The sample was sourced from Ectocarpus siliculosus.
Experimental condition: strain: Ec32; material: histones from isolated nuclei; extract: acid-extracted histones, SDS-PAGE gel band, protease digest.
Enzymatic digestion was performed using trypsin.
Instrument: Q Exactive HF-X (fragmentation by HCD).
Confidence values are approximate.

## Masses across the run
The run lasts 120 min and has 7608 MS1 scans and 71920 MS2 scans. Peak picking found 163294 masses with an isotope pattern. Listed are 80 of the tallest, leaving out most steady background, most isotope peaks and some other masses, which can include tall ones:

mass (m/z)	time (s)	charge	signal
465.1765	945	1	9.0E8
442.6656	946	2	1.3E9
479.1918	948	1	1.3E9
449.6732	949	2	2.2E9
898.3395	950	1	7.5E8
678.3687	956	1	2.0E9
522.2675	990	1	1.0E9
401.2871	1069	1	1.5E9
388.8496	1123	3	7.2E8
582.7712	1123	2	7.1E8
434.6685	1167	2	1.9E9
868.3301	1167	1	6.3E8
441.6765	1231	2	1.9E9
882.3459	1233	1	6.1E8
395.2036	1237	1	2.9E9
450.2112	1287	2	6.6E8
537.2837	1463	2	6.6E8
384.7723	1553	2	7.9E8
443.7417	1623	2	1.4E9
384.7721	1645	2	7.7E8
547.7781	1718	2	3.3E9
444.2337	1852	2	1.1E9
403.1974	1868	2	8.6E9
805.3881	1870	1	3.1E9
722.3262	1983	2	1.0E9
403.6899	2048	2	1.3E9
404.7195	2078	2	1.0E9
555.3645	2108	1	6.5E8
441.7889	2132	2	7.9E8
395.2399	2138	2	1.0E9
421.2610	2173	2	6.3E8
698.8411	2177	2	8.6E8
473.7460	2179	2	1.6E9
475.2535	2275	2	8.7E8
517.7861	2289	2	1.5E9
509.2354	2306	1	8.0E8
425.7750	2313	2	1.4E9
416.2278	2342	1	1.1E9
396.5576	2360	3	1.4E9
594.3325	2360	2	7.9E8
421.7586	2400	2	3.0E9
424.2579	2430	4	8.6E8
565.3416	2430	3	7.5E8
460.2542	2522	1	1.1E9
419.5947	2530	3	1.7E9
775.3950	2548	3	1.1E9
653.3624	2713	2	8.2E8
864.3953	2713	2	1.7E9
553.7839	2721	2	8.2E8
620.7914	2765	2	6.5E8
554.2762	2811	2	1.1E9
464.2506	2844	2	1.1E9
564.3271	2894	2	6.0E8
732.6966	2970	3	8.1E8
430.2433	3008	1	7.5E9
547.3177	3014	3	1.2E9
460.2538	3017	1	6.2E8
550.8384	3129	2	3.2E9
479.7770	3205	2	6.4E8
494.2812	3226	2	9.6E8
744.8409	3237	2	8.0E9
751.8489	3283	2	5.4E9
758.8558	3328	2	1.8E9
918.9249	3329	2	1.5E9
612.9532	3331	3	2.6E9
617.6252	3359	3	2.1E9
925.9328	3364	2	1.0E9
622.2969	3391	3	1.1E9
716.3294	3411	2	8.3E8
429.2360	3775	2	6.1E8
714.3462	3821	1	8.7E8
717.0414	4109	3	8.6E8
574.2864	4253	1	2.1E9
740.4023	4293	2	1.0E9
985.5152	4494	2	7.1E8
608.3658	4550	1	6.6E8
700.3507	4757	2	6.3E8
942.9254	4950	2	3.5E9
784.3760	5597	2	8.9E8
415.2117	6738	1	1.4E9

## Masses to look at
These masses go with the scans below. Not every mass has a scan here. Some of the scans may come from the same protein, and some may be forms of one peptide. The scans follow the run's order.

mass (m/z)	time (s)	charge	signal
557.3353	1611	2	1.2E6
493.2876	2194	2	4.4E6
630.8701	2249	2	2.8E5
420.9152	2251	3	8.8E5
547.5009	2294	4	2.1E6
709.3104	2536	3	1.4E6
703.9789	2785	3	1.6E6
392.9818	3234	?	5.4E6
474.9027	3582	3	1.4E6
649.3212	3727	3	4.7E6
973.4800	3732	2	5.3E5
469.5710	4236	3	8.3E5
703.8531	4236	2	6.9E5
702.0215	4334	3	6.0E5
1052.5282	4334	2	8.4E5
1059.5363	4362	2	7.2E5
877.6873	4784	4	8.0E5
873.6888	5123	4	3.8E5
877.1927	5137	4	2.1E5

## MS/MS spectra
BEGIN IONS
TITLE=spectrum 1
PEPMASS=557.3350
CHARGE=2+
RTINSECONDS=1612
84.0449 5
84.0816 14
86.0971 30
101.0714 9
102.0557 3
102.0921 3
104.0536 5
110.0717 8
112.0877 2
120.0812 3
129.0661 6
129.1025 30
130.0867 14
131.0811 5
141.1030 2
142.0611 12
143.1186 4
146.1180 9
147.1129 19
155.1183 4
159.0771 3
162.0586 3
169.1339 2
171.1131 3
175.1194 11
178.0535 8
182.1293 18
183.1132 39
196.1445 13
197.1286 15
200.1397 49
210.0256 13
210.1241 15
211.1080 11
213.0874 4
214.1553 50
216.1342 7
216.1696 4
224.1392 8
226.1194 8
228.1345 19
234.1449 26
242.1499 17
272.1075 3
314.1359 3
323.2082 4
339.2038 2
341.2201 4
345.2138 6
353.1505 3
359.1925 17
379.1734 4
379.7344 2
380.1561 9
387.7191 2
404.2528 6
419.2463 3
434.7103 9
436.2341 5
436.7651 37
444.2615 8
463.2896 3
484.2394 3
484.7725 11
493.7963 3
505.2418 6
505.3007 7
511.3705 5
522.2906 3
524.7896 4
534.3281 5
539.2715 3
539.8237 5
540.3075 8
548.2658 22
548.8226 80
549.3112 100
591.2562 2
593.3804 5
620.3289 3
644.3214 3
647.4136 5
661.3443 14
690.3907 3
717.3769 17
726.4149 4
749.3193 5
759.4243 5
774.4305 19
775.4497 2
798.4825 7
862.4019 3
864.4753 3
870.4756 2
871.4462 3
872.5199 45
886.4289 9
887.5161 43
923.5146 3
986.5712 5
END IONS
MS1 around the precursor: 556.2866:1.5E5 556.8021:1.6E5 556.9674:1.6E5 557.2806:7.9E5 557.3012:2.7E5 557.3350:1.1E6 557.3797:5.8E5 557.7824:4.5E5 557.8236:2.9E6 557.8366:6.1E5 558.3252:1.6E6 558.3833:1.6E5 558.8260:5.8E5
Ranked matches:
1. QIPQLATSKK - 0.80
2. anything else - 0.20
Protein: Metacaspase (Esi_0024_0077, D8LJ59), if the peptide is right
What each peak is: y1 = 147.1129 | y4 = 463.2896 | y5 = 534.3281 | y6 = 647.4136 | y8 = 872.5199 | y8^2 = 436.7651 | b2 = 242.1499 | b3 = 339.2038 | y1-H2O = 129.1025 | y1-NH3 = 130.0867 | y3-NH3 = 345.2138 | b2-H2O = 224.1392 | a1 = 101.0714 | a2 = 214.1553 | prec-NH3^2 = 548.8226 | imm Q-NH3 = 84.0449 | imm K-NH3 = 84.0816 | imm L/I = 86.0971

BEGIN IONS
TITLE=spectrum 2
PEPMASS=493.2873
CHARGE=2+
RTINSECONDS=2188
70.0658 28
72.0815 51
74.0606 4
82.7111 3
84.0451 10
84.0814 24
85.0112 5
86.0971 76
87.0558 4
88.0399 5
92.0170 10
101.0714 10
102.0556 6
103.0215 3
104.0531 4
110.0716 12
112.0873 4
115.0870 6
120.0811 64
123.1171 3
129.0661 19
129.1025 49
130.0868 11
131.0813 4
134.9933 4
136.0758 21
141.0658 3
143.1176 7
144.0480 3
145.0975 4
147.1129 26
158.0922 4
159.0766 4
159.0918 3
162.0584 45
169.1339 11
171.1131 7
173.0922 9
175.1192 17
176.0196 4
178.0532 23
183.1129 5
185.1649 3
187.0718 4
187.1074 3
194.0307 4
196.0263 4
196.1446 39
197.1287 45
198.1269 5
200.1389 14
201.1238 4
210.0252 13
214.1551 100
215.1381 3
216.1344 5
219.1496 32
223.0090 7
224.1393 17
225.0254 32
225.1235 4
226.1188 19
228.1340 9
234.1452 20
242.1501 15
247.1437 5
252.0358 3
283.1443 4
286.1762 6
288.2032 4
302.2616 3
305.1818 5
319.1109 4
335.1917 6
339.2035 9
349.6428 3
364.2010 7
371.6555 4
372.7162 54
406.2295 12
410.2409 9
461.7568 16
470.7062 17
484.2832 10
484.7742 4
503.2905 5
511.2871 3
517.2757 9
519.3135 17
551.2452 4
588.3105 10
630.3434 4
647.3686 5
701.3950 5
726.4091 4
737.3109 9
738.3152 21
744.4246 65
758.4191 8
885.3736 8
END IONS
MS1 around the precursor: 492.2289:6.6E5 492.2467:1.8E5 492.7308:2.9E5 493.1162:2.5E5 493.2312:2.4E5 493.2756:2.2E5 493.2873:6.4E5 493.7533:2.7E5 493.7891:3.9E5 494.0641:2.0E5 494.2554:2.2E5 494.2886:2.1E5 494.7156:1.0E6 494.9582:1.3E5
Ranked matches:
1. QIPQLATSK - 0.99
Protein: Metacaspase (Esi_0024_0077, D8LJ59)
What each peak is: y1 = 147.1129 | y2 = 234.1452 | y3 = 335.1917 | y4 = 406.2295 | y5 = 519.3135 | y6 = 647.3686 | y7 = 744.4246 | y7^2 = 372.7162 | b2 = 242.1501 | b3 = 339.2035 | y1-H2O = 129.1025 | y1-NH3 = 130.0868 | y2-H2O = 216.1344 | y6-NH3 = 630.3434 | y7-H2O = 726.4091 | y7-NH3^2 = 364.2010 | b2-H2O = 224.1393 | b2-NH3 = 225.1235 | a1 = 101.0714 | a2 = 214.1551 | prec-H2O^2 = 484.2832 | prec-NH3^2 = 484.7742 | internal LAT = 286.1762 | internal PQLA = 410.2409 | internal PQLAT = 511.2871 | imm P = 70.0658 | imm T = 74.0606 | imm Q-NH3 = 84.0451 | imm K-NH3 = 84.0814 | imm L/I = 86.0971

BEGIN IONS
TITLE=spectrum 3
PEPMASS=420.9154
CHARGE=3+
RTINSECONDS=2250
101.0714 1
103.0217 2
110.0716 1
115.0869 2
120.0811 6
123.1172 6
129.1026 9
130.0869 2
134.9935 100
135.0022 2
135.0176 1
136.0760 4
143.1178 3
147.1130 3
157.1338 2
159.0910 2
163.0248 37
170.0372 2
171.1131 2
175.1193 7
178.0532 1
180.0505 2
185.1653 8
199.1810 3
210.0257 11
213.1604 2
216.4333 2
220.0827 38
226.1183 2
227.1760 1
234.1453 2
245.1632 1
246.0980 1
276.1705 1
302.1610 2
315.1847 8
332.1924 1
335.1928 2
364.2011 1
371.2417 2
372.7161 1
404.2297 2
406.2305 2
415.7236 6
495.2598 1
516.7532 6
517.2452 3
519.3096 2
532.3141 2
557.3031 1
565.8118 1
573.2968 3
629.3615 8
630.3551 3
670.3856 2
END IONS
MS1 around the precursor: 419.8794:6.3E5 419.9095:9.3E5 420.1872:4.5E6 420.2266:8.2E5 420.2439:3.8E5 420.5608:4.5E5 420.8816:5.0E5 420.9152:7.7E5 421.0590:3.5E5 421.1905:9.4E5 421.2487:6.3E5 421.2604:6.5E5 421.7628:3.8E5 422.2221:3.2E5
Relative to scan 2, the neutral mass is about 275.16 Da heavier. Shared peaks include that scan's y1, y2, y3, y4, y5 and y7^2.
Ranked matches:
1. FKQIPQLATSK - 0.90
Protein: Metacaspase (Esi_0024_0077, D8LJ59)
What each peak is: y1 = 147.1130 | y2 = 234.1453 | y3 = 335.1928 | y4 = 406.2305 | y5 = 519.3096 | y7^2 = 372.7161 | b2 = 276.1705 | b3 = 404.2297 | y1-H2O = 129.1026 | y1-NH3 = 130.0869 | y6-H2O = 629.3615 | y6-H2O^2 = 315.1847 | y7-NH3^2 = 364.2011 | imm Q = 101.0714 | imm F = 120.0811

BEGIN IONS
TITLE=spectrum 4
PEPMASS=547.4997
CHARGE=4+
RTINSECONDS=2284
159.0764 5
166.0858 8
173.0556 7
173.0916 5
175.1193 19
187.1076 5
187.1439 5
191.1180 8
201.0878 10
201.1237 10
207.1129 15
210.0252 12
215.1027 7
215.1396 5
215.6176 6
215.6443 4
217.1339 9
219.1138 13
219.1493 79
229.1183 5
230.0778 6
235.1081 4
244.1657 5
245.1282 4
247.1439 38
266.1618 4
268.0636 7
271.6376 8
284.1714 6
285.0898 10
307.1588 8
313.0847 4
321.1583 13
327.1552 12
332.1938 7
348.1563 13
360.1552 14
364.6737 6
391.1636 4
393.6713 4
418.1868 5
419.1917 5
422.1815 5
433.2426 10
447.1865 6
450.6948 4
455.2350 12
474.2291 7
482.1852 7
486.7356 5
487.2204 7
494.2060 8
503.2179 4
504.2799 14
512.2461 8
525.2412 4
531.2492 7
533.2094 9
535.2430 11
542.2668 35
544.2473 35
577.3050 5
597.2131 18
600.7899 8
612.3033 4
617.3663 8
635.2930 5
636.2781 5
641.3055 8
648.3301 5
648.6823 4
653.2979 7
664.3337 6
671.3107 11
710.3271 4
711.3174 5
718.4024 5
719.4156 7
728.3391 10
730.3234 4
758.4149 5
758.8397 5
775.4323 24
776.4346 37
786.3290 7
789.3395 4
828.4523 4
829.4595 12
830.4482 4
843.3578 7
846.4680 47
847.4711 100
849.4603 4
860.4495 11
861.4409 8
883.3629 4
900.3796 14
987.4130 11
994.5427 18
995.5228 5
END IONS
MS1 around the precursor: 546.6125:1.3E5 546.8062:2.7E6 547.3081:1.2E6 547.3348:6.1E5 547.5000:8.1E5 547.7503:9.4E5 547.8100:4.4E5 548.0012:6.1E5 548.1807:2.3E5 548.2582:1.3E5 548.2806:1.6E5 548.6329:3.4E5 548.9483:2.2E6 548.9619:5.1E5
Ranked matches:
1. KM(ox)DIHSPFDLSGGDESGNHK - 0.99
Protein: Metacaspase (Esi_0024_0077, D8LJ59)
What each peak is: y2 = 284.1714 | y4 = 455.2350 | y5 = 542.2668 | y5^2 = 271.6376 | y6 = 671.3107 | y7 = 786.3290 | y7^2 = 393.6713 | y8 = 843.3578 | y8^2 = 422.1815 | y9 = 900.3796 | y9^2 = 450.6948 | y10 = 987.4130 | y10^2 = 494.2060 | y14^2 = 730.3234 | y14^3 = 487.2204 | b3 = 391.1636 | b5 = 641.3055 | b5^2 = 321.1583 | b6 = 728.3391 | b6^2 = 364.6737 | b8^2 = 486.7356 | b9^2 = 544.2473 | b10^2 = 600.7899 | b14^2 = 758.8397 | y2-H2O = 266.1618 | y5-NH3 = 525.2412 | y6-H2O = 653.2979 | y6-H2O^2 = 327.1552 | b5-CH4SO = 577.3050 | b6-H2O = 710.3271 | b6-NH3 = 711.3174 | b9-H2O^2 = 535.2430 | b11-H2O^2 = 635.2930 | internal GGD = 230.0778 | internal PFD = 360.1552 | internal SPFD = 447.1865
Likely interfering peptide: VFAGTIATGQK (2+, m/z 546.81): b2 = 247.1439 | y3 = 332.1938 | y4 = 433.2426 | y5 = 504.2799 | y8 = 775.4323 | y9 = 846.4680

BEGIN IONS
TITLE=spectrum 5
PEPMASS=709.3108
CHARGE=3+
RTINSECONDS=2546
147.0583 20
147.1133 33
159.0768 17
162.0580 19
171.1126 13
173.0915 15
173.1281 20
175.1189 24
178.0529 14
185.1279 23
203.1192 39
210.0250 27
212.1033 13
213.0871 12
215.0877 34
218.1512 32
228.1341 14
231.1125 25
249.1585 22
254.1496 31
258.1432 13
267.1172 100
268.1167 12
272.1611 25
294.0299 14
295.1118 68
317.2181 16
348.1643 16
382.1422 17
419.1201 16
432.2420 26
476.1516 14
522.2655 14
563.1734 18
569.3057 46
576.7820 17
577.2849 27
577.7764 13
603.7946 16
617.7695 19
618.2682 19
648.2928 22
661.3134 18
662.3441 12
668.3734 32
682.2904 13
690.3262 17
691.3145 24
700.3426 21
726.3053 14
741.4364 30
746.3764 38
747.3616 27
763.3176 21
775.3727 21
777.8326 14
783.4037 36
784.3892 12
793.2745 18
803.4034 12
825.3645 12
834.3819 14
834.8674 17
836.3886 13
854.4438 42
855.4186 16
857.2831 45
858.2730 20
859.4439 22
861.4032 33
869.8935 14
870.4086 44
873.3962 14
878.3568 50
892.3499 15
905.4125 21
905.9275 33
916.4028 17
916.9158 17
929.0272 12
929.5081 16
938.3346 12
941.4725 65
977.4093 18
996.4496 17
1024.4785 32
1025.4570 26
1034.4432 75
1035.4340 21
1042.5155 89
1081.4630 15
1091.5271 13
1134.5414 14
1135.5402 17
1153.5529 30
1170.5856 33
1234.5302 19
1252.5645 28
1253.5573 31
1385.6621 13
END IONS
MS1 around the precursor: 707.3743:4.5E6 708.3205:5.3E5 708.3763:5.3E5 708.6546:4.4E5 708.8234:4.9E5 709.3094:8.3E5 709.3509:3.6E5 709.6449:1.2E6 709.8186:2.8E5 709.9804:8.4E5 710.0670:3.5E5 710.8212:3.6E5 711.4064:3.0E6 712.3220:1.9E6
Ranked matches:
1. M(ox)FSGC(pam)EDVQTSADVHDVAK - 0.70
2. anything else - 0.30
Protein: Metacaspase (Esi_0024_0077, D8LJ59), if the peptide is right
What each peak is: y1 = 147.1133 | y2 = 218.1512 | y3 = 317.2181 | y4 = 432.2420 | y5 = 569.3057 | y6 = 668.3734 | y7 = 783.4037 | y8 = 854.4438 | y9 = 941.4725 | y10 = 1042.5155 | y11 = 1170.5856 | y17^2 = 916.4028 | b2 = 295.1118 | b3 = 382.1422 | b7 = 857.2831 | y11-NH3 = 1153.5529 | y11-H2O^2 = 576.7820 | y11-NH3^2 = 577.2849 | b2-CH4SO = 231.1125 | b8-CH4SO = 892.3499 | b8-H2O = 938.3346 | a2 = 267.1172

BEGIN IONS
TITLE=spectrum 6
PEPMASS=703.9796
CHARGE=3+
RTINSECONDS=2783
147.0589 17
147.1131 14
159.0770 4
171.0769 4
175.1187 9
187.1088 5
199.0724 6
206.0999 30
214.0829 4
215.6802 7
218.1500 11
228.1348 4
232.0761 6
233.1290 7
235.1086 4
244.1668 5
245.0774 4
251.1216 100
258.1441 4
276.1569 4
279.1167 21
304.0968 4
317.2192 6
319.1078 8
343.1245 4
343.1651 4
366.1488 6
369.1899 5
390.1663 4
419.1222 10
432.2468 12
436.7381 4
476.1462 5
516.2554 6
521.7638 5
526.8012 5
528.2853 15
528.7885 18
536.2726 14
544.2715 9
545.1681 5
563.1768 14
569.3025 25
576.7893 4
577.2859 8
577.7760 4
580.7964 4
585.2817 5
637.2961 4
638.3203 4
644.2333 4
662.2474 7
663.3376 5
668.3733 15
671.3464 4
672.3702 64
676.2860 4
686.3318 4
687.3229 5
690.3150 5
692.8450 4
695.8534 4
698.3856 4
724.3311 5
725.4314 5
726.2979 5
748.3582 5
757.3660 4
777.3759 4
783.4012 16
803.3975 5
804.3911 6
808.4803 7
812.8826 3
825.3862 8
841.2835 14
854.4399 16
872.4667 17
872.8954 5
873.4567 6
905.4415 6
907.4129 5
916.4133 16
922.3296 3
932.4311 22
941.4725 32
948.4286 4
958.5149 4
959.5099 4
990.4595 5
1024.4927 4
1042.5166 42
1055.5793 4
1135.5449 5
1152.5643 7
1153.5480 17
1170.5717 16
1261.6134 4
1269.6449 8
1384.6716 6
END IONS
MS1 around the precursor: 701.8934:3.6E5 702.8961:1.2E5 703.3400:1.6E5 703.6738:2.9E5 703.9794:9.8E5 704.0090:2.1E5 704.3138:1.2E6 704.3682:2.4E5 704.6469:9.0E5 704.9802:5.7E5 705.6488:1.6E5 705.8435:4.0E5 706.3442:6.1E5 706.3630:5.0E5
Ranked matches:
1. MFSGC(pam)EDVQTSADVHDVAK - 0.70
2. anything else - 0.30
Protein: Metacaspase (Esi_0024_0077, D8LJ59), if the peptide is right
What each peak is: y1 = 147.1131 | y2 = 218.1500 | y3 = 317.2192 | y4 = 432.2468 | y5 = 569.3025 | y6 = 668.3733 | y7 = 783.4012 | y8 = 854.4399 | y9 = 941.4725 | y10 = 1042.5166 | y10^2 = 521.7638 | y11 = 1170.5717 | y12 = 1269.6449 | y13 = 1384.6716 | y13^2 = 692.8450 | y14^2 = 757.3660 | y16^2 = 872.8954 | y17^2 = 916.4133 | b2 = 279.1167 | b3 = 366.1488 | b7 = 841.2835 | y11-H2O = 1152.5643 | y11-NH3 = 1153.5480 | y11-H2O^2 = 576.7893 | y14-H2O^2 = 748.3582 | y17-H2O^2 = 907.4129 | a2 = 251.1216 | internal SA = 159.0770 | internal VQ = 228.1348 | internal GC(pam) = 232.0761 | internal FS = 235.1086 | internal ED = 245.0774 | internal C(pam)E = 304.0968 | internal SGC(pam) = 319.1078 | internal C(pam)ED = 419.1222 | internal GC(pam)ED = 476.1462

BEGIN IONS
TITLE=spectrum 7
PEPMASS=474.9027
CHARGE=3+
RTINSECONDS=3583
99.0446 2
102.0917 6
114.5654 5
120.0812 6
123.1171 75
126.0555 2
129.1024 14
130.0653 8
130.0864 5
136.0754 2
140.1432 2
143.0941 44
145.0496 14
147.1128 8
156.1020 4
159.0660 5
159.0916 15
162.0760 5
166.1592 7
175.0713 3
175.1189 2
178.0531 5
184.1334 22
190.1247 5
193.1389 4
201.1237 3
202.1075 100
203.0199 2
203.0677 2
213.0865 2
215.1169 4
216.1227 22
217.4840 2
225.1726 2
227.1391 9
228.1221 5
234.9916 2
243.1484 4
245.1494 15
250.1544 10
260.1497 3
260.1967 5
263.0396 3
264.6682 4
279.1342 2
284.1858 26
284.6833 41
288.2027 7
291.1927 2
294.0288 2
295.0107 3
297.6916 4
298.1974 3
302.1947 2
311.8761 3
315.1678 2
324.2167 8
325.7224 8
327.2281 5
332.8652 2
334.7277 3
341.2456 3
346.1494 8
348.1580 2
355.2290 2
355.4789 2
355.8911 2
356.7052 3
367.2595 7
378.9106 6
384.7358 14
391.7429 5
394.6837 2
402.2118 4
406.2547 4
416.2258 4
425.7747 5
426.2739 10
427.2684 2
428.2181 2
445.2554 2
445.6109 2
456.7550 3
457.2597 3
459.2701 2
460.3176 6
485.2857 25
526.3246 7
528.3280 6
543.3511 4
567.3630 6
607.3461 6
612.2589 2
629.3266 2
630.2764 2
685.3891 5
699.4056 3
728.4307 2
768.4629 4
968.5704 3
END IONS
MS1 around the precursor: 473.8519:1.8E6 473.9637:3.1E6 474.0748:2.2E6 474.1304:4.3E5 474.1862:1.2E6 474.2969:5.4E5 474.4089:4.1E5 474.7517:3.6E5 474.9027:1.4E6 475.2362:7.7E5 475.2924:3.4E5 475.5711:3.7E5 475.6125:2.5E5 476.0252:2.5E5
Ranked matches:
1. DSKPDSWM(ox)SLLK - 0.90
Protein: Metacaspase (Esi_0024_0077, D8LJ59)
What each peak is: y1 = 147.1128 | y2 = 260.1967 | y4 = 460.3176 | y5 = 607.3461 | b2 = 203.0677 | b4 = 428.2181 | b6 = 630.2764 | y1-H2O = 129.1024 | y1-NH3 = 130.0864 | y5-CH4SO = 543.3511 | b6-H2O = 612.2589 | a2 = 175.0713 | imm W = 159.0916

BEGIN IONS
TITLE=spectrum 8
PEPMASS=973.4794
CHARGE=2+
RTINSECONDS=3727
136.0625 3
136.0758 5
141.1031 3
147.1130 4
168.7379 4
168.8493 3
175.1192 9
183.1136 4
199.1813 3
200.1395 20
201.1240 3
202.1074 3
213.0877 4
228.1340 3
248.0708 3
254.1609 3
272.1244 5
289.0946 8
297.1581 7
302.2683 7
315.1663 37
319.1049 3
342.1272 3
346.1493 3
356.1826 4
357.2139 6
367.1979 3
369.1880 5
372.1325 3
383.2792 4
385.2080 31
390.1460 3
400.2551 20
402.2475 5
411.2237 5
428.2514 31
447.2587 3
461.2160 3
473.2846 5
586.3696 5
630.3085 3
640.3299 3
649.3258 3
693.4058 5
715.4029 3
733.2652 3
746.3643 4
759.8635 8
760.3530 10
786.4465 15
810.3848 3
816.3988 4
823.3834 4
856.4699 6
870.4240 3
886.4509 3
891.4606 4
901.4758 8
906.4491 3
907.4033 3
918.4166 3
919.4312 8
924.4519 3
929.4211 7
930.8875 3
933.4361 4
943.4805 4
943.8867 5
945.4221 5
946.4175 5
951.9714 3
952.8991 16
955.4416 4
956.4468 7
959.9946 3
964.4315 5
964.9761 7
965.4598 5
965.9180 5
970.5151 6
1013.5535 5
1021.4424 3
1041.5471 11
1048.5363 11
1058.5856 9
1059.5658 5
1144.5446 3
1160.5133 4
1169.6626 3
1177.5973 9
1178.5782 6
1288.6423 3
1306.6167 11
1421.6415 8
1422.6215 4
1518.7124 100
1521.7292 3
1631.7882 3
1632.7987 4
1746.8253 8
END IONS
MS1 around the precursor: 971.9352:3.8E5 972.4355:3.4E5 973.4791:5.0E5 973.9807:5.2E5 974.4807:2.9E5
Ranked matches:
1. AKDIPDEEFDAEIAGGIR - 0.99
Protein: Metacaspase (Esi_0024_0077, D8LJ59)
What each peak is: y1 = 175.1192 | y4 = 402.2475 | y5 = 473.2846 | y6 = 586.3696 | y7 = 715.4029 | y8 = 786.4465 | y9 = 901.4758 | y10 = 1048.5363 | y11 = 1177.5973 | y12 = 1306.6167 | y13 = 1421.6415 | y14 = 1518.7124 | y14^2 = 759.8635 | y15 = 1631.7882 | y15^2 = 816.3988 | y16 = 1746.8253 | b2 = 200.1395 | b3 = 315.1663 | b4 = 428.2514 | b6 = 640.3299 | b10 = 1160.5133 | b2-NH3 = 183.1136 | b3-H2O = 297.1581 | b4-NH3 = 411.2237 | a4 = 400.2551 | prec-NH3^2 = 964.9761 | internal PD = 213.0877 | internal GGI = 228.1340 | internal PDE = 342.1272 | internal KDI = 357.2139 | internal AEIA = 385.2080 | internal PDEEFD = 733.2652 | y15 13C = 1632.7987

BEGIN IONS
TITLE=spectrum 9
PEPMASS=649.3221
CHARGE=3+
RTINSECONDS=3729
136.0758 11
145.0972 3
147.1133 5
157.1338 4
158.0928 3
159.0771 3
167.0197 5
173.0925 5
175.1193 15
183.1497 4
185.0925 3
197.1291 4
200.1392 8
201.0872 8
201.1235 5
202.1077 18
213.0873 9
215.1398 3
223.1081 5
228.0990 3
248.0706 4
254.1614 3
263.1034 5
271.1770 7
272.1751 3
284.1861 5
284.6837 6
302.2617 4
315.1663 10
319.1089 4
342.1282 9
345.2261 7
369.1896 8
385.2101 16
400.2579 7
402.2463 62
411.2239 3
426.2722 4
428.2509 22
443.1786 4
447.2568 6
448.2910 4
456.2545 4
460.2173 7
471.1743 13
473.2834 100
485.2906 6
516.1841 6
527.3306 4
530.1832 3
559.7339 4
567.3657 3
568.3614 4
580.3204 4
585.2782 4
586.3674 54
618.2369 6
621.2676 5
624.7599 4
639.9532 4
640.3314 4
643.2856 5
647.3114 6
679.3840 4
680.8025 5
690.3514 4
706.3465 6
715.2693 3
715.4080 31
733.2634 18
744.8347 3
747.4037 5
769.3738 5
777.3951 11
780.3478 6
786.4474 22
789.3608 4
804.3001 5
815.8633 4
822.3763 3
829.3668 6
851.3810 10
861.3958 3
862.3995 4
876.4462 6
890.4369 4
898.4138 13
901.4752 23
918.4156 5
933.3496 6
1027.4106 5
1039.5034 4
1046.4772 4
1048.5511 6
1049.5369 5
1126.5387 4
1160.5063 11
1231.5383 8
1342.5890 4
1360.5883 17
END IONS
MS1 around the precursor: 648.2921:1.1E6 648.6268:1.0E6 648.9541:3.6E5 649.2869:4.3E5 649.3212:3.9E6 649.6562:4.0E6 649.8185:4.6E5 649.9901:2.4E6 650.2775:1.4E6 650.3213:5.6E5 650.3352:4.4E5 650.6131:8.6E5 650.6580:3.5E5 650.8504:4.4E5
Same neutral mass as scan 8, at another charge and at about the same time. Shared peaks include that scan's y1, y4, y5, y6, y7, y8, y9 and y10.
Ranked matches:
1. AKDIPDEEFDAEIAGGIR - 0.99
Protein: Metacaspase (Esi_0024_0077, D8LJ59)
What each peak is: y1 = 175.1193 | y3 = 345.2261 | y4 = 402.2463 | y5 = 473.2834 | y6 = 586.3674 | y7 = 715.4080 | y8 = 786.4474 | y9 = 901.4752 | y10 = 1048.5511 | b2 = 200.1392 | b3 = 315.1663 | b4 = 428.2509 | b6 = 640.3314 | b7 = 769.3738 | b8 = 898.4138 | b10 = 1160.5063 | b11 = 1231.5383 | b12 = 1360.5883 | b12^2 = 680.8025 | y1-NH3 = 158.0928 | y2-NH3 = 271.1770 | y5-NH3 = 456.2545 | y8-NH3^2 = 385.2101 | b4-NH3 = 411.2239 | b12-H2O = 1342.5890 | a4 = 400.2579 | internal AE-CO = 173.0925 | internal PD-CO = 185.0925 | internal AE = 201.0872 | internal PD = 213.0873 | internal FD = 263.1034 | internal PDE = 342.1282 | internal PDEE = 471.1743 | internal PDEEF = 618.2369 | internal PDEEFD = 733.2634

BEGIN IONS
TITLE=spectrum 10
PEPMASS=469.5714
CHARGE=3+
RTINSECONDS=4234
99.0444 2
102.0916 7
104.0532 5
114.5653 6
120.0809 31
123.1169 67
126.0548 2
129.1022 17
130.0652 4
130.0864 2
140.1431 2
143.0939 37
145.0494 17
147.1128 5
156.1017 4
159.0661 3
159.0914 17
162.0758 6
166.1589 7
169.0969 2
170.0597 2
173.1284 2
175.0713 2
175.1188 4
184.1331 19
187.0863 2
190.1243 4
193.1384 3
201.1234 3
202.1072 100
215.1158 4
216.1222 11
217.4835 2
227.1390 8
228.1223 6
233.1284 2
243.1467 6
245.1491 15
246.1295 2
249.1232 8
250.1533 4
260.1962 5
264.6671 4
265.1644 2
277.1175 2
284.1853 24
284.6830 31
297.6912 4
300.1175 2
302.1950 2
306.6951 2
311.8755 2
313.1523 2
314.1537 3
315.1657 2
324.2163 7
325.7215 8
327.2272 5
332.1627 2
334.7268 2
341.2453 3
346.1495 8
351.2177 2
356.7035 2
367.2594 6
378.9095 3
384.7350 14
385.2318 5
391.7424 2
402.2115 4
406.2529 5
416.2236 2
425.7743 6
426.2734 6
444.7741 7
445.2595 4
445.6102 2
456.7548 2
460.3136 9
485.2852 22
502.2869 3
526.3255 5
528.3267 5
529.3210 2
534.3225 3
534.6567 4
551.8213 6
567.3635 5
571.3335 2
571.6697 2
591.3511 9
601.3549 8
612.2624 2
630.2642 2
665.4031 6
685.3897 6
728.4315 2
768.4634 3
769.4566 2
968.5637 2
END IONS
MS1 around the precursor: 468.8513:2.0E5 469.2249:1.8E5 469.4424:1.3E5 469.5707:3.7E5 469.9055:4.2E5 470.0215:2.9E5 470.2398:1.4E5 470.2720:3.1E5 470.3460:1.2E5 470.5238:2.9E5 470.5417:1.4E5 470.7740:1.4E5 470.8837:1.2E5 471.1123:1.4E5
Relative to scan 7, this peptide measures about 15.99 Da lighter. Shared peaks include scan 7's b6, y1, y2 and y4. Moved by the same mass: that scan's y5 to 591.3511.
Ranked matches:
1. DSKPDSWMSLLK - 0.90
Protein: Metacaspase (Esi_0024_0077, D8LJ59)
What each peak is: y1 = 147.1128 | y2 = 260.1962 | y4 = 460.3136 | y5 = 591.3511 | b6 = 630.2642 | y1-H2O = 129.1022 | y1-NH3 = 130.0864 | b3-H2O = 313.1523 | b6-H2O = 612.2624 | a2 = 175.0713 | imm M = 104.0532 | imm W = 159.0914

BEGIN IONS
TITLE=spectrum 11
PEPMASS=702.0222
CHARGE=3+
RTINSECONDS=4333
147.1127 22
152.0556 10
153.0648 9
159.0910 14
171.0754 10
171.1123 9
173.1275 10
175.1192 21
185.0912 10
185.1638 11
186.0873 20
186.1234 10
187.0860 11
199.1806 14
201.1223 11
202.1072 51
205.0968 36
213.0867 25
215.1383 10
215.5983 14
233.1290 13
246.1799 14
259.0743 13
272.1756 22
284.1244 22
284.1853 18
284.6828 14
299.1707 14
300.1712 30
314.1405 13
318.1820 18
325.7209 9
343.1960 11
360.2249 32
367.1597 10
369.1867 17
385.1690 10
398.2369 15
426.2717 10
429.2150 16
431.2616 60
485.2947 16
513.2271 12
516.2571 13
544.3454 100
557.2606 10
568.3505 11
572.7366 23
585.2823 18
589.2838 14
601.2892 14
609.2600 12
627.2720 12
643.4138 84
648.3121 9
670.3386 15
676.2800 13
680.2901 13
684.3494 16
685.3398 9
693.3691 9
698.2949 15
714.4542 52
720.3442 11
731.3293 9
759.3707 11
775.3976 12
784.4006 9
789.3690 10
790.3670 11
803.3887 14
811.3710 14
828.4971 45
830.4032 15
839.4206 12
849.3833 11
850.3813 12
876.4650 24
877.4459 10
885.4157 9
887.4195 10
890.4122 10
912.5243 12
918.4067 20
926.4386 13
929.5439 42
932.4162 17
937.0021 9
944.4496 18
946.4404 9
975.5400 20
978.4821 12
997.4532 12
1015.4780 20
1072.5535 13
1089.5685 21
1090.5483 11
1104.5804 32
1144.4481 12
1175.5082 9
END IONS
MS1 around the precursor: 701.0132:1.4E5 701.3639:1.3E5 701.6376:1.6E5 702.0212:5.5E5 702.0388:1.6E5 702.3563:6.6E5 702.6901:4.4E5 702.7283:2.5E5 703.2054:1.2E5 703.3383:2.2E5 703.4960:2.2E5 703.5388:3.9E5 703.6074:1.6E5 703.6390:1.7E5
Ranked matches:
1. FGLPDATGAGGAC(cam)TNAVLANVK - 0.99
Protein: Metacaspase (Esi_0024_0077, D8LJ59)
What each peak is: y1 = 147.1127 | y2 = 246.1799 | y3 = 360.2249 | y4 = 431.2616 | y5 = 544.3454 | y6 = 643.4138 | y7 = 714.4542 | y8 = 828.4971 | y9 = 929.5439 | y10 = 1089.5685 | b2 = 205.0968 | b3 = 318.1820 | b6 = 601.2892 | b8 = 759.3707 | b9 = 830.4032 | b10 = 887.4195 | b11 = 944.4496 | b12 = 1015.4780 | b13 = 1175.5082 | y3-NH3 = 343.1960 | y9-NH3 = 912.5243 | y10-NH3 = 1072.5535 | y19-NH3^2 = 885.4157 | b2-H2O = 187.0860 | b3-H2O = 300.1712 | b11-H2O = 926.4386 | internal GL = 171.1123 | internal PD-CO = 185.0912 | internal NA = 186.0873 | internal PD = 213.0867 | internal PDA = 284.1244 | internal LAN = 299.1707 | internal PDAT = 385.1690 | internal NAVL = 398.2369 | internal PDATGA = 513.2271

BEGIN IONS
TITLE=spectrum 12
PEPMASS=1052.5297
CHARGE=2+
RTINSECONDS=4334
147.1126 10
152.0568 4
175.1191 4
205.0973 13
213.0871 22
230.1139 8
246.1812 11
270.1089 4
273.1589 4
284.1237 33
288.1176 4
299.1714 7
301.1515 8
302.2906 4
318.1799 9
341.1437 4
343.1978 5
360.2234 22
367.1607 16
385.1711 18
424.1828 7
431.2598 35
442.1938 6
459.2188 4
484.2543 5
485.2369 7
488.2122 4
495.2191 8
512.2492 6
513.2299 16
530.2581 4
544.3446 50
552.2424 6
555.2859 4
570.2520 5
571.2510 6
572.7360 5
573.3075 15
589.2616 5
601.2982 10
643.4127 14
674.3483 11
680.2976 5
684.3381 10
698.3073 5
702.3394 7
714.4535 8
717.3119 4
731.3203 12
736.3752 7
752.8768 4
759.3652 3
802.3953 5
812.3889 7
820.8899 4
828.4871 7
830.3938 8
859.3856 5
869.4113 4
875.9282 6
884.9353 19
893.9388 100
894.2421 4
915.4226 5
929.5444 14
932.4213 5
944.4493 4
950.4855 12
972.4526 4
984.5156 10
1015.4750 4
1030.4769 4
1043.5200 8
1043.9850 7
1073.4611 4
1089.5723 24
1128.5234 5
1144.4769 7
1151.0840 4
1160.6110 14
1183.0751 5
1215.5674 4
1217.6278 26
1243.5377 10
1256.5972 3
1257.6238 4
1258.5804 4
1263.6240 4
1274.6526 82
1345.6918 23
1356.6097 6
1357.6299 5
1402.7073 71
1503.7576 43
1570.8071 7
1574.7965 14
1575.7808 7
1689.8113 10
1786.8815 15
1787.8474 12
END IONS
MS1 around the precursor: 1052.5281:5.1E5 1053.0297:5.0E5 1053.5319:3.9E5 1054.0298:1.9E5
Same neutral mass as scan 11, at another charge and at about the same time. The peaks in common include scan 11's y3, y4, y5, y6, y7, y8, y9 and y10.
Ranked matches:
1. FGLPDATGAGGAC(cam)TNAVLANVK - 0.99
Protein: Metacaspase (Esi_0024_0077, D8LJ59)
What each peak is: y1 = 147.1126 | y2 = 246.1812 | y3 = 360.2234 | y4 = 431.2598 | y5 = 544.3446 | y6 = 643.4127 | y7 = 714.4535 | y8 = 828.4871 | y9 = 929.5444 | y10 = 1089.5723 | y11 = 1160.6110 | y12 = 1217.6278 | y13 = 1274.6526 | y14 = 1345.6918 | y15 = 1402.7073 | y16 = 1503.7576 | y17 = 1574.7965 | y18 = 1689.8113 | y19 = 1786.8815 | y19^2 = 893.9388 | y20^2 = 950.4855 | b2 = 205.0973 | b3 = 318.1799 | b5 = 530.2581 | b6 = 601.2982 | b7 = 702.3394 | b8 = 759.3652 | b9 = 830.3938 | b11 = 944.4493 | b12 = 1015.4750 | y3-NH3 = 343.1978 | y13-NH3 = 1257.6238 | y19-H2O^2 = 884.9353 | b5-H2O = 512.2492 | b7-H2O = 684.3381 | b9-H2O = 812.3889 | b10-H2O = 869.4113 | a7 = 674.3483 | prec-H2O^2 = 1043.5200 | internal PD = 213.0871 | internal ATG = 230.1139 | internal DAT-H2O = 270.1089 | internal PDA = 284.1237 | internal DAT = 288.1176 | internal LAN = 299.1714 | internal ATGA = 301.1515 | internal PDAT = 385.1711 | internal PDATG = 442.1938 | internal PDATGA = 513.2299

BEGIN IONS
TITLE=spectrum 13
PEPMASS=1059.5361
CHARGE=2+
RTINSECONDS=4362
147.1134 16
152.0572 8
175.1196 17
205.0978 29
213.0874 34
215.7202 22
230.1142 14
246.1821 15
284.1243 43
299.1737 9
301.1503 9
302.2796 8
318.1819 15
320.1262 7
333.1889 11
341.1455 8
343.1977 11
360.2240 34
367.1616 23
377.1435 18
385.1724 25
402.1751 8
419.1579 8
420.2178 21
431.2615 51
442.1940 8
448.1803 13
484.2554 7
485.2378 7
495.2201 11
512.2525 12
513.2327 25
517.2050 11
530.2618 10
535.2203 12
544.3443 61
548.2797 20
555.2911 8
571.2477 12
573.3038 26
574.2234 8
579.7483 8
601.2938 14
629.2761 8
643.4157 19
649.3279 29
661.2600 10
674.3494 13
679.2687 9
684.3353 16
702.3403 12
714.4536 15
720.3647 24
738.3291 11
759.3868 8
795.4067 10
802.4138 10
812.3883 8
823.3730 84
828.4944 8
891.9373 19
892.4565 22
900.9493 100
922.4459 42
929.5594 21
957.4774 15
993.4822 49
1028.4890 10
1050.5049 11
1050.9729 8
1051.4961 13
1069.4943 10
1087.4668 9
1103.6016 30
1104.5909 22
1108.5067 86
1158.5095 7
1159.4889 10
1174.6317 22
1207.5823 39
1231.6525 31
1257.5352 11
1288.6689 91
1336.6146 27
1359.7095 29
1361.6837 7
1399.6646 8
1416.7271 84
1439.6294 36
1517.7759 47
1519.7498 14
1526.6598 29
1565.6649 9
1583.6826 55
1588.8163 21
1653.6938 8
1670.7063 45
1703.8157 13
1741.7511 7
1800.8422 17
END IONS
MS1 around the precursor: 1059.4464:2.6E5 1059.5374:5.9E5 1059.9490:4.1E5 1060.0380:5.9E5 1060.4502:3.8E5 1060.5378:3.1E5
Compared with scan 12, this peptide measures about 14.01 Da heavier. Recurring here: that scan's y1, y2, y3, y4, y5, y6, y7 and y8. Moved by the same mass: scan 12's y10 to 1103.6016, y11 to 1174.6317, y12 to 1231.6525, y13 to 1288.6689, y14 to 1359.7095.
Ranked matches:
1. FGLPDATGAGGAC(pam)TNAVLANVK - 0.70
2. anything else - 0.30
Protein: Metacaspase (Esi_0024_0077, D8LJ59), if the peptide is right
What each peak is: y1 = 147.1134 | y2 = 246.1821 | y3 = 360.2240 | y4 = 431.2615 | y5 = 544.3443 | y6 = 643.4157 | y7 = 714.4536 | y8 = 828.4944 | y10 = 1103.6016 | y11 = 1174.6317 | y12 = 1231.6525 | y13 = 1288.6689 | y14 = 1359.7095 | y15 = 1416.7271 | y16 = 1517.7759 | y16^2 = 759.3868 | y17 = 1588.8163 | y19^2 = 900.9493 | b2 = 205.0978 | b3 = 318.1819 | b5 = 530.2618 | b6 = 601.2938 | b7 = 702.3403 | y3-NH3 = 343.1977 | y19-H2O^2 = 891.9373 | b5-H2O = 512.2525 | b7-H2O = 684.3353 | b9-H2O = 812.3883 | a6 = 573.3038 | a7 = 674.3494 | internal PD = 213.0874 | internal ATG = 230.1142 | internal PDA = 284.1243 | internal LAN = 299.1737 | internal ATGA = 301.1503 | internal PDAT = 385.1724 | internal PDATG = 442.1940 | internal PDATGA = 513.2327

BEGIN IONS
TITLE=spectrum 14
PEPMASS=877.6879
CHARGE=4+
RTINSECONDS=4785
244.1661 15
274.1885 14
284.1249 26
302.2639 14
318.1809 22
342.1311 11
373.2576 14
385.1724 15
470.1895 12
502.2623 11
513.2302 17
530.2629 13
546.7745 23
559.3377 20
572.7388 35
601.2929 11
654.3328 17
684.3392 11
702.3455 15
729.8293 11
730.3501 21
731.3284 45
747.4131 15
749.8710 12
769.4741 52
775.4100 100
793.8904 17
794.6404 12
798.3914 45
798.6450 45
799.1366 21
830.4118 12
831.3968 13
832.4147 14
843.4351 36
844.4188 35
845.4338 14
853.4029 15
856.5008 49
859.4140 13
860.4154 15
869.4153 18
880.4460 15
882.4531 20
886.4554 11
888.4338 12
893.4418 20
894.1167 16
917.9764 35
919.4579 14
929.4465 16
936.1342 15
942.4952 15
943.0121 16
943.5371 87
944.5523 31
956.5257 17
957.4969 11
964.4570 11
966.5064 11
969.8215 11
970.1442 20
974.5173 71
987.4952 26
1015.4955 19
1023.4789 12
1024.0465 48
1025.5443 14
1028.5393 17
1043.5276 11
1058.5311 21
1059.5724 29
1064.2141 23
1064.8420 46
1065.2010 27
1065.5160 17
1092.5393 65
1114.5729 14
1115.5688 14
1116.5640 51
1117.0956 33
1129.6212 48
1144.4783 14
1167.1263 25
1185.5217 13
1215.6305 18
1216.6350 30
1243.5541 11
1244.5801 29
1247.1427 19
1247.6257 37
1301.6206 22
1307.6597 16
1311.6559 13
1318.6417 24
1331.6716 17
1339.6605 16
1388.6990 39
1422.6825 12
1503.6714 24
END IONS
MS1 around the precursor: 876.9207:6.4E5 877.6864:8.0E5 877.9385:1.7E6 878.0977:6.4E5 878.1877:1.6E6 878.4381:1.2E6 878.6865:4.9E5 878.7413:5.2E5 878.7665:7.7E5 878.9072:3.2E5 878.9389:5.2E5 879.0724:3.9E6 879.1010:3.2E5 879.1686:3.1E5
Against scan 12, this peptide measures about 1403.68 Da heavier. The peaks in common include scan 12's b3, b5, b6, b7, b9 and b12.
Ranked matches:
1. FGLPDATGAGGAC(cam)TNAVLANVKDSKPDSWM(ox)SLLK - 0.90
Protein: Metacaspase (Esi_0024_0077, D8LJ59)
What each peak is: y7 = 880.4460 | y9 = 1092.5393 | y9^2 = 546.7745 | y11 = 1307.6597 | y11^2 = 654.3328 | y12 = 1422.6825 | y15^2 = 882.4531 | y16^2 = 917.9764 | y17^2 = 974.5173 | y18^2 = 1024.0465 | y19^2 = 1059.5724 | y21^2 = 1167.1263 | y22^2 = 1247.1427 | y25^2 = 1339.6605 | y25^3 = 893.4418 | y27^3 = 936.1342 | y28^3 = 969.8215 | y31^4 = 798.3914 | b3 = 318.1809 | b5 = 530.2629 | b6 = 601.2929 | b7 = 702.3455 | b9 = 830.4118 | b12 = 1015.4955 | b22^2 = 1043.5276 | y6-H2O = 775.4100 | y9-CH4SO = 1028.5393 | b7-H2O = 684.3392 | b10-H2O = 869.4153 | a5 = 502.2623 | a12 = 987.4952 | internal PDA = 284.1249 | internal PDAT = 385.1724 | internal PDATGA = 513.2302 | y31^4 13C = 798.6450

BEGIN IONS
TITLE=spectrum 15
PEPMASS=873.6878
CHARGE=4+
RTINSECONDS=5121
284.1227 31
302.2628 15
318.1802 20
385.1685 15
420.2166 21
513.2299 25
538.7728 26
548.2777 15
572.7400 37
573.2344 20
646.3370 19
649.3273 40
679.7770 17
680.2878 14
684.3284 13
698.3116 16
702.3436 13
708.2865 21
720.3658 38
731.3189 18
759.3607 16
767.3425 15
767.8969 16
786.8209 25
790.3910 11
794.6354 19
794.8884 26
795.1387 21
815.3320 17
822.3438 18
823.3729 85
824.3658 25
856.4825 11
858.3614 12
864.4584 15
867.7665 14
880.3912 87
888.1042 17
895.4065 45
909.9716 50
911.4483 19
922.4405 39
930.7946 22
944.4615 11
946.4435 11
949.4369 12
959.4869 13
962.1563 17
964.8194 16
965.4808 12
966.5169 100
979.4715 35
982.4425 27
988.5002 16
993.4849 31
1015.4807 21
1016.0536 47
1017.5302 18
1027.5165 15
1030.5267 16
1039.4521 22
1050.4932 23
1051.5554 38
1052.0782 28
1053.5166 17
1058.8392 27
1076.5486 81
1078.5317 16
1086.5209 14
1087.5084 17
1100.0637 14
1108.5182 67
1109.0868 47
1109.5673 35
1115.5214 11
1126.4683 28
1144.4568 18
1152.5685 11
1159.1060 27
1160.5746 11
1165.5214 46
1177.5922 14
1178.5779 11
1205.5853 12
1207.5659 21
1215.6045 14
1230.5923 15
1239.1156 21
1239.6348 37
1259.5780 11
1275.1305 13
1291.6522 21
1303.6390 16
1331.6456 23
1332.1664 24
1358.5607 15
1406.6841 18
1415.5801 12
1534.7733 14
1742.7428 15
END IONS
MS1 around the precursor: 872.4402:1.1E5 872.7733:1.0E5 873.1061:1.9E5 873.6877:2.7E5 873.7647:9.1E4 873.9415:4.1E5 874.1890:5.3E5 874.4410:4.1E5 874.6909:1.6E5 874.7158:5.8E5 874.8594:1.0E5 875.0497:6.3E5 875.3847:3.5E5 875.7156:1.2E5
Relative to scan 14, this peptide measures about 16.00 Da lighter. The peaks in common include that scan's b3, b7 and b12. Shifted by that mass, divided by the ion's charge: that scan's y7 to 864.4584, y9 to 1076.5486, y9^2 to 538.7728, y11 to 1291.6522, y11^2 to 646.3370.
Ranked matches:
1. FGLPDATGAGGAC(cam)TNAVLANVKDSKPDSWMSLLK - 0.90
Protein: Metacaspase (Esi_0024_0077, D8LJ59)
What each peak is: y7 = 864.4584 | y8 = 979.4715 | y9 = 1076.5486 | y9^2 = 538.7728 | y11 = 1291.6522 | y11^2 = 646.3370 | y12 = 1406.6841 | y13 = 1534.7733 | y13^2 = 767.8969 | y16^2 = 909.9716 | y17^2 = 966.5169 | y18^2 = 1016.0536 | y19^2 = 1051.5554 | y21^2 = 1159.1060 | y22^2 = 1239.1156 | y25^2 = 1331.6456 | y25^3 = 888.1042 | y27^3 = 930.7946 | y31^3 = 1058.8392 | b3 = 318.1802 | b7 = 702.3436 | b8 = 759.3607 | b11 = 944.4615 | b12 = 1015.4807 | y20-NH3^2 = 1100.0637 | y22-NH3^2 = 1230.5923 | b7-H2O = 684.3284 | internal PDA = 284.1227 | internal PDAT = 385.1685 | internal PDATGA = 513.2299

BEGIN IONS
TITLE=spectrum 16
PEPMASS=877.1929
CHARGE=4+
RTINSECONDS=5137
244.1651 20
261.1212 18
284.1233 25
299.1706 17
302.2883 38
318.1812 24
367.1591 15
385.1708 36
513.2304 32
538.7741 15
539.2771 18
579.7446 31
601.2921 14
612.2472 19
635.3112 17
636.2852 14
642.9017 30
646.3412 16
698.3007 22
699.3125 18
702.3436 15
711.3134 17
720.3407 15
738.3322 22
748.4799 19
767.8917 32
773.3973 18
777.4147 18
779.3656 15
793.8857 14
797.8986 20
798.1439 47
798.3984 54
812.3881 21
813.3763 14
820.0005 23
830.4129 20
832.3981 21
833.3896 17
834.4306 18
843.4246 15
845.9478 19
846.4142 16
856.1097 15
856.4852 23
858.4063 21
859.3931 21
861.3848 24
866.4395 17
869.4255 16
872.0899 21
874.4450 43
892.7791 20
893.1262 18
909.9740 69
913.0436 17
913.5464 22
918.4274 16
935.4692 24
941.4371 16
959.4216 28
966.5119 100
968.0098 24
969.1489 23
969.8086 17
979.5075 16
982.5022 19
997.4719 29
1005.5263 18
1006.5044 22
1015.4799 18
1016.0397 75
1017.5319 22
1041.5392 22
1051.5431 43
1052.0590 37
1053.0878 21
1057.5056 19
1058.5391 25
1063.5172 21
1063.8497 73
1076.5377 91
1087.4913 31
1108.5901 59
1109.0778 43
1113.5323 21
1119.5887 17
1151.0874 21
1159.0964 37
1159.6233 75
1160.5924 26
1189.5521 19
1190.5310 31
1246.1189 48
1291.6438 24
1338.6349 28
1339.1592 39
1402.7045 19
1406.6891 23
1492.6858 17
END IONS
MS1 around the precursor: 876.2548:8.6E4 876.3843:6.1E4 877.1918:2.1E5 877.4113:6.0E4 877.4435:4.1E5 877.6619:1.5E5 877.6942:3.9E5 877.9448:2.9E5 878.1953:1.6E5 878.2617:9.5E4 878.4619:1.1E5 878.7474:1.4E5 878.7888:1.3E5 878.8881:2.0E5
Relative to scan 15, the neutral mass is about 14.02 Da heavier. The peaks in common include that scan's b3, b7, b12, y9, y9^2, y11^2 and y12. Shifted by that mass, divided by the ion's charge: scan 15's y22^2 to 1246.1189, y25^3 to 892.7791, y27^3 to 935.4692, y31^3 to 1063.5172.
Ranked matches:
1. FGLPDATGAGGAC(cam)TNAVLANVK(me)DSKPDSWMSLLK - 0.55
2. FGLPD(me)ATGAGGAC(cam)TNAVLANVKDSKPDSWMSLLK - 0.35
3. anything else - 0.10
Protein: Metacaspase (Esi_0024_0077, D8LJ59)
What each peak is (top candidate): y8 = 979.5075 | y9 = 1076.5377 | y9^2 = 538.7741 | y11^2 = 646.3412 | y12 = 1406.6891 | y22^2 = 1246.1189 | y25^3 = 892.7791 | y27^2 = 1402.7045 | y27^3 = 935.4692 | y28^3 = 969.1489 | y31^3 = 1063.5172 | y31^4 = 797.8986 | b3 = 318.1812 | b6 = 601.2921 | b7 = 702.3436 | b9 = 830.4129 | b12 = 1015.4799 | y9-H2O = 1058.5391 | b9-H2O = 812.3881 | b10-H2O = 869.4255 | b12-H2O = 997.4719 | b22-H2O^2 = 1041.5392 | y9^2 13C = 539.2771 | y31^4 13C = 798.1439 | y31^4 13C2 = 798.3984 | y31^3 13C = 1063.8497

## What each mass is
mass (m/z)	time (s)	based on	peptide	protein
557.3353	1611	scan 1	QIPQLATSKK (uncertain)	Metacaspase (D8LJ59), if the peptide is right
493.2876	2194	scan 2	QIPQLATSK	Metacaspase (D8LJ59)
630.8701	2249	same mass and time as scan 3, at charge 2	FKQIPQLATSK	Metacaspase (D8LJ59)
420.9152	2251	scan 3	FKQIPQLATSK	Metacaspase (D8LJ59)
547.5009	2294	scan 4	KM(ox)DIHSPFDLSGGDESGNHK	Metacaspase (D8LJ59)
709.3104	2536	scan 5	M(ox)FSGC(pam)EDVQTSADVHDVAK (uncertain)	Metacaspase (D8LJ59), if the peptide is right
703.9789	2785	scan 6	MFSGC(pam)EDVQTSADVHDVAK (uncertain)	Metacaspase (D8LJ59), if the peptide is right
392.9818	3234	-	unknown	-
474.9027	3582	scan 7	DSKPDSWM(ox)SLLK	Metacaspase (D8LJ59)
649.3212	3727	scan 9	AKDIPDEEFDAEIAGGIR	Metacaspase (D8LJ59)
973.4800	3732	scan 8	AKDIPDEEFDAEIAGGIR	Metacaspase (D8LJ59)
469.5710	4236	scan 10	DSKPDSWMSLLK	Metacaspase (D8LJ59)
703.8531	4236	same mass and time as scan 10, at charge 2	DSKPDSWMSLLK	Metacaspase (D8LJ59)
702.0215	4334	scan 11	FGLPDATGAGGAC(cam)TNAVLANVK	Metacaspase (D8LJ59)
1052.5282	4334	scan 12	FGLPDATGAGGAC(cam)TNAVLANVK	Metacaspase (D8LJ59)
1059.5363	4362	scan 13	FGLPDATGAGGAC(pam)TNAVLANVK (uncertain)	Metacaspase (D8LJ59), if the peptide is right
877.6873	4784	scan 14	FGLPDATGAGGAC(cam)TNAVLANVKDSKPDSWM(ox)SLLK	Metacaspase (D8LJ59)
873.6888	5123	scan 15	FGLPDATGAGGAC(cam)TNAVLANVKDSKPDSWMSLLK	Metacaspase (D8LJ59)
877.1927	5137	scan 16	FGLPDATGAGGAC(cam)TNAVLANVK(me)DSKPDSWMSLLK (site uncertain)	Metacaspase (D8LJ59)

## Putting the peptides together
- Scans 2, 3, 4, 7, 8, 9, 10, 11, 12, 14, 15 and 16: 7 peptides of Metacaspase (Esi_0024_0077, D8LJ59). These scans cover residues 52-69, 93-126 and 137-167 of its 354 residues. Scans 1, 5, 6 and 13 may belong here too.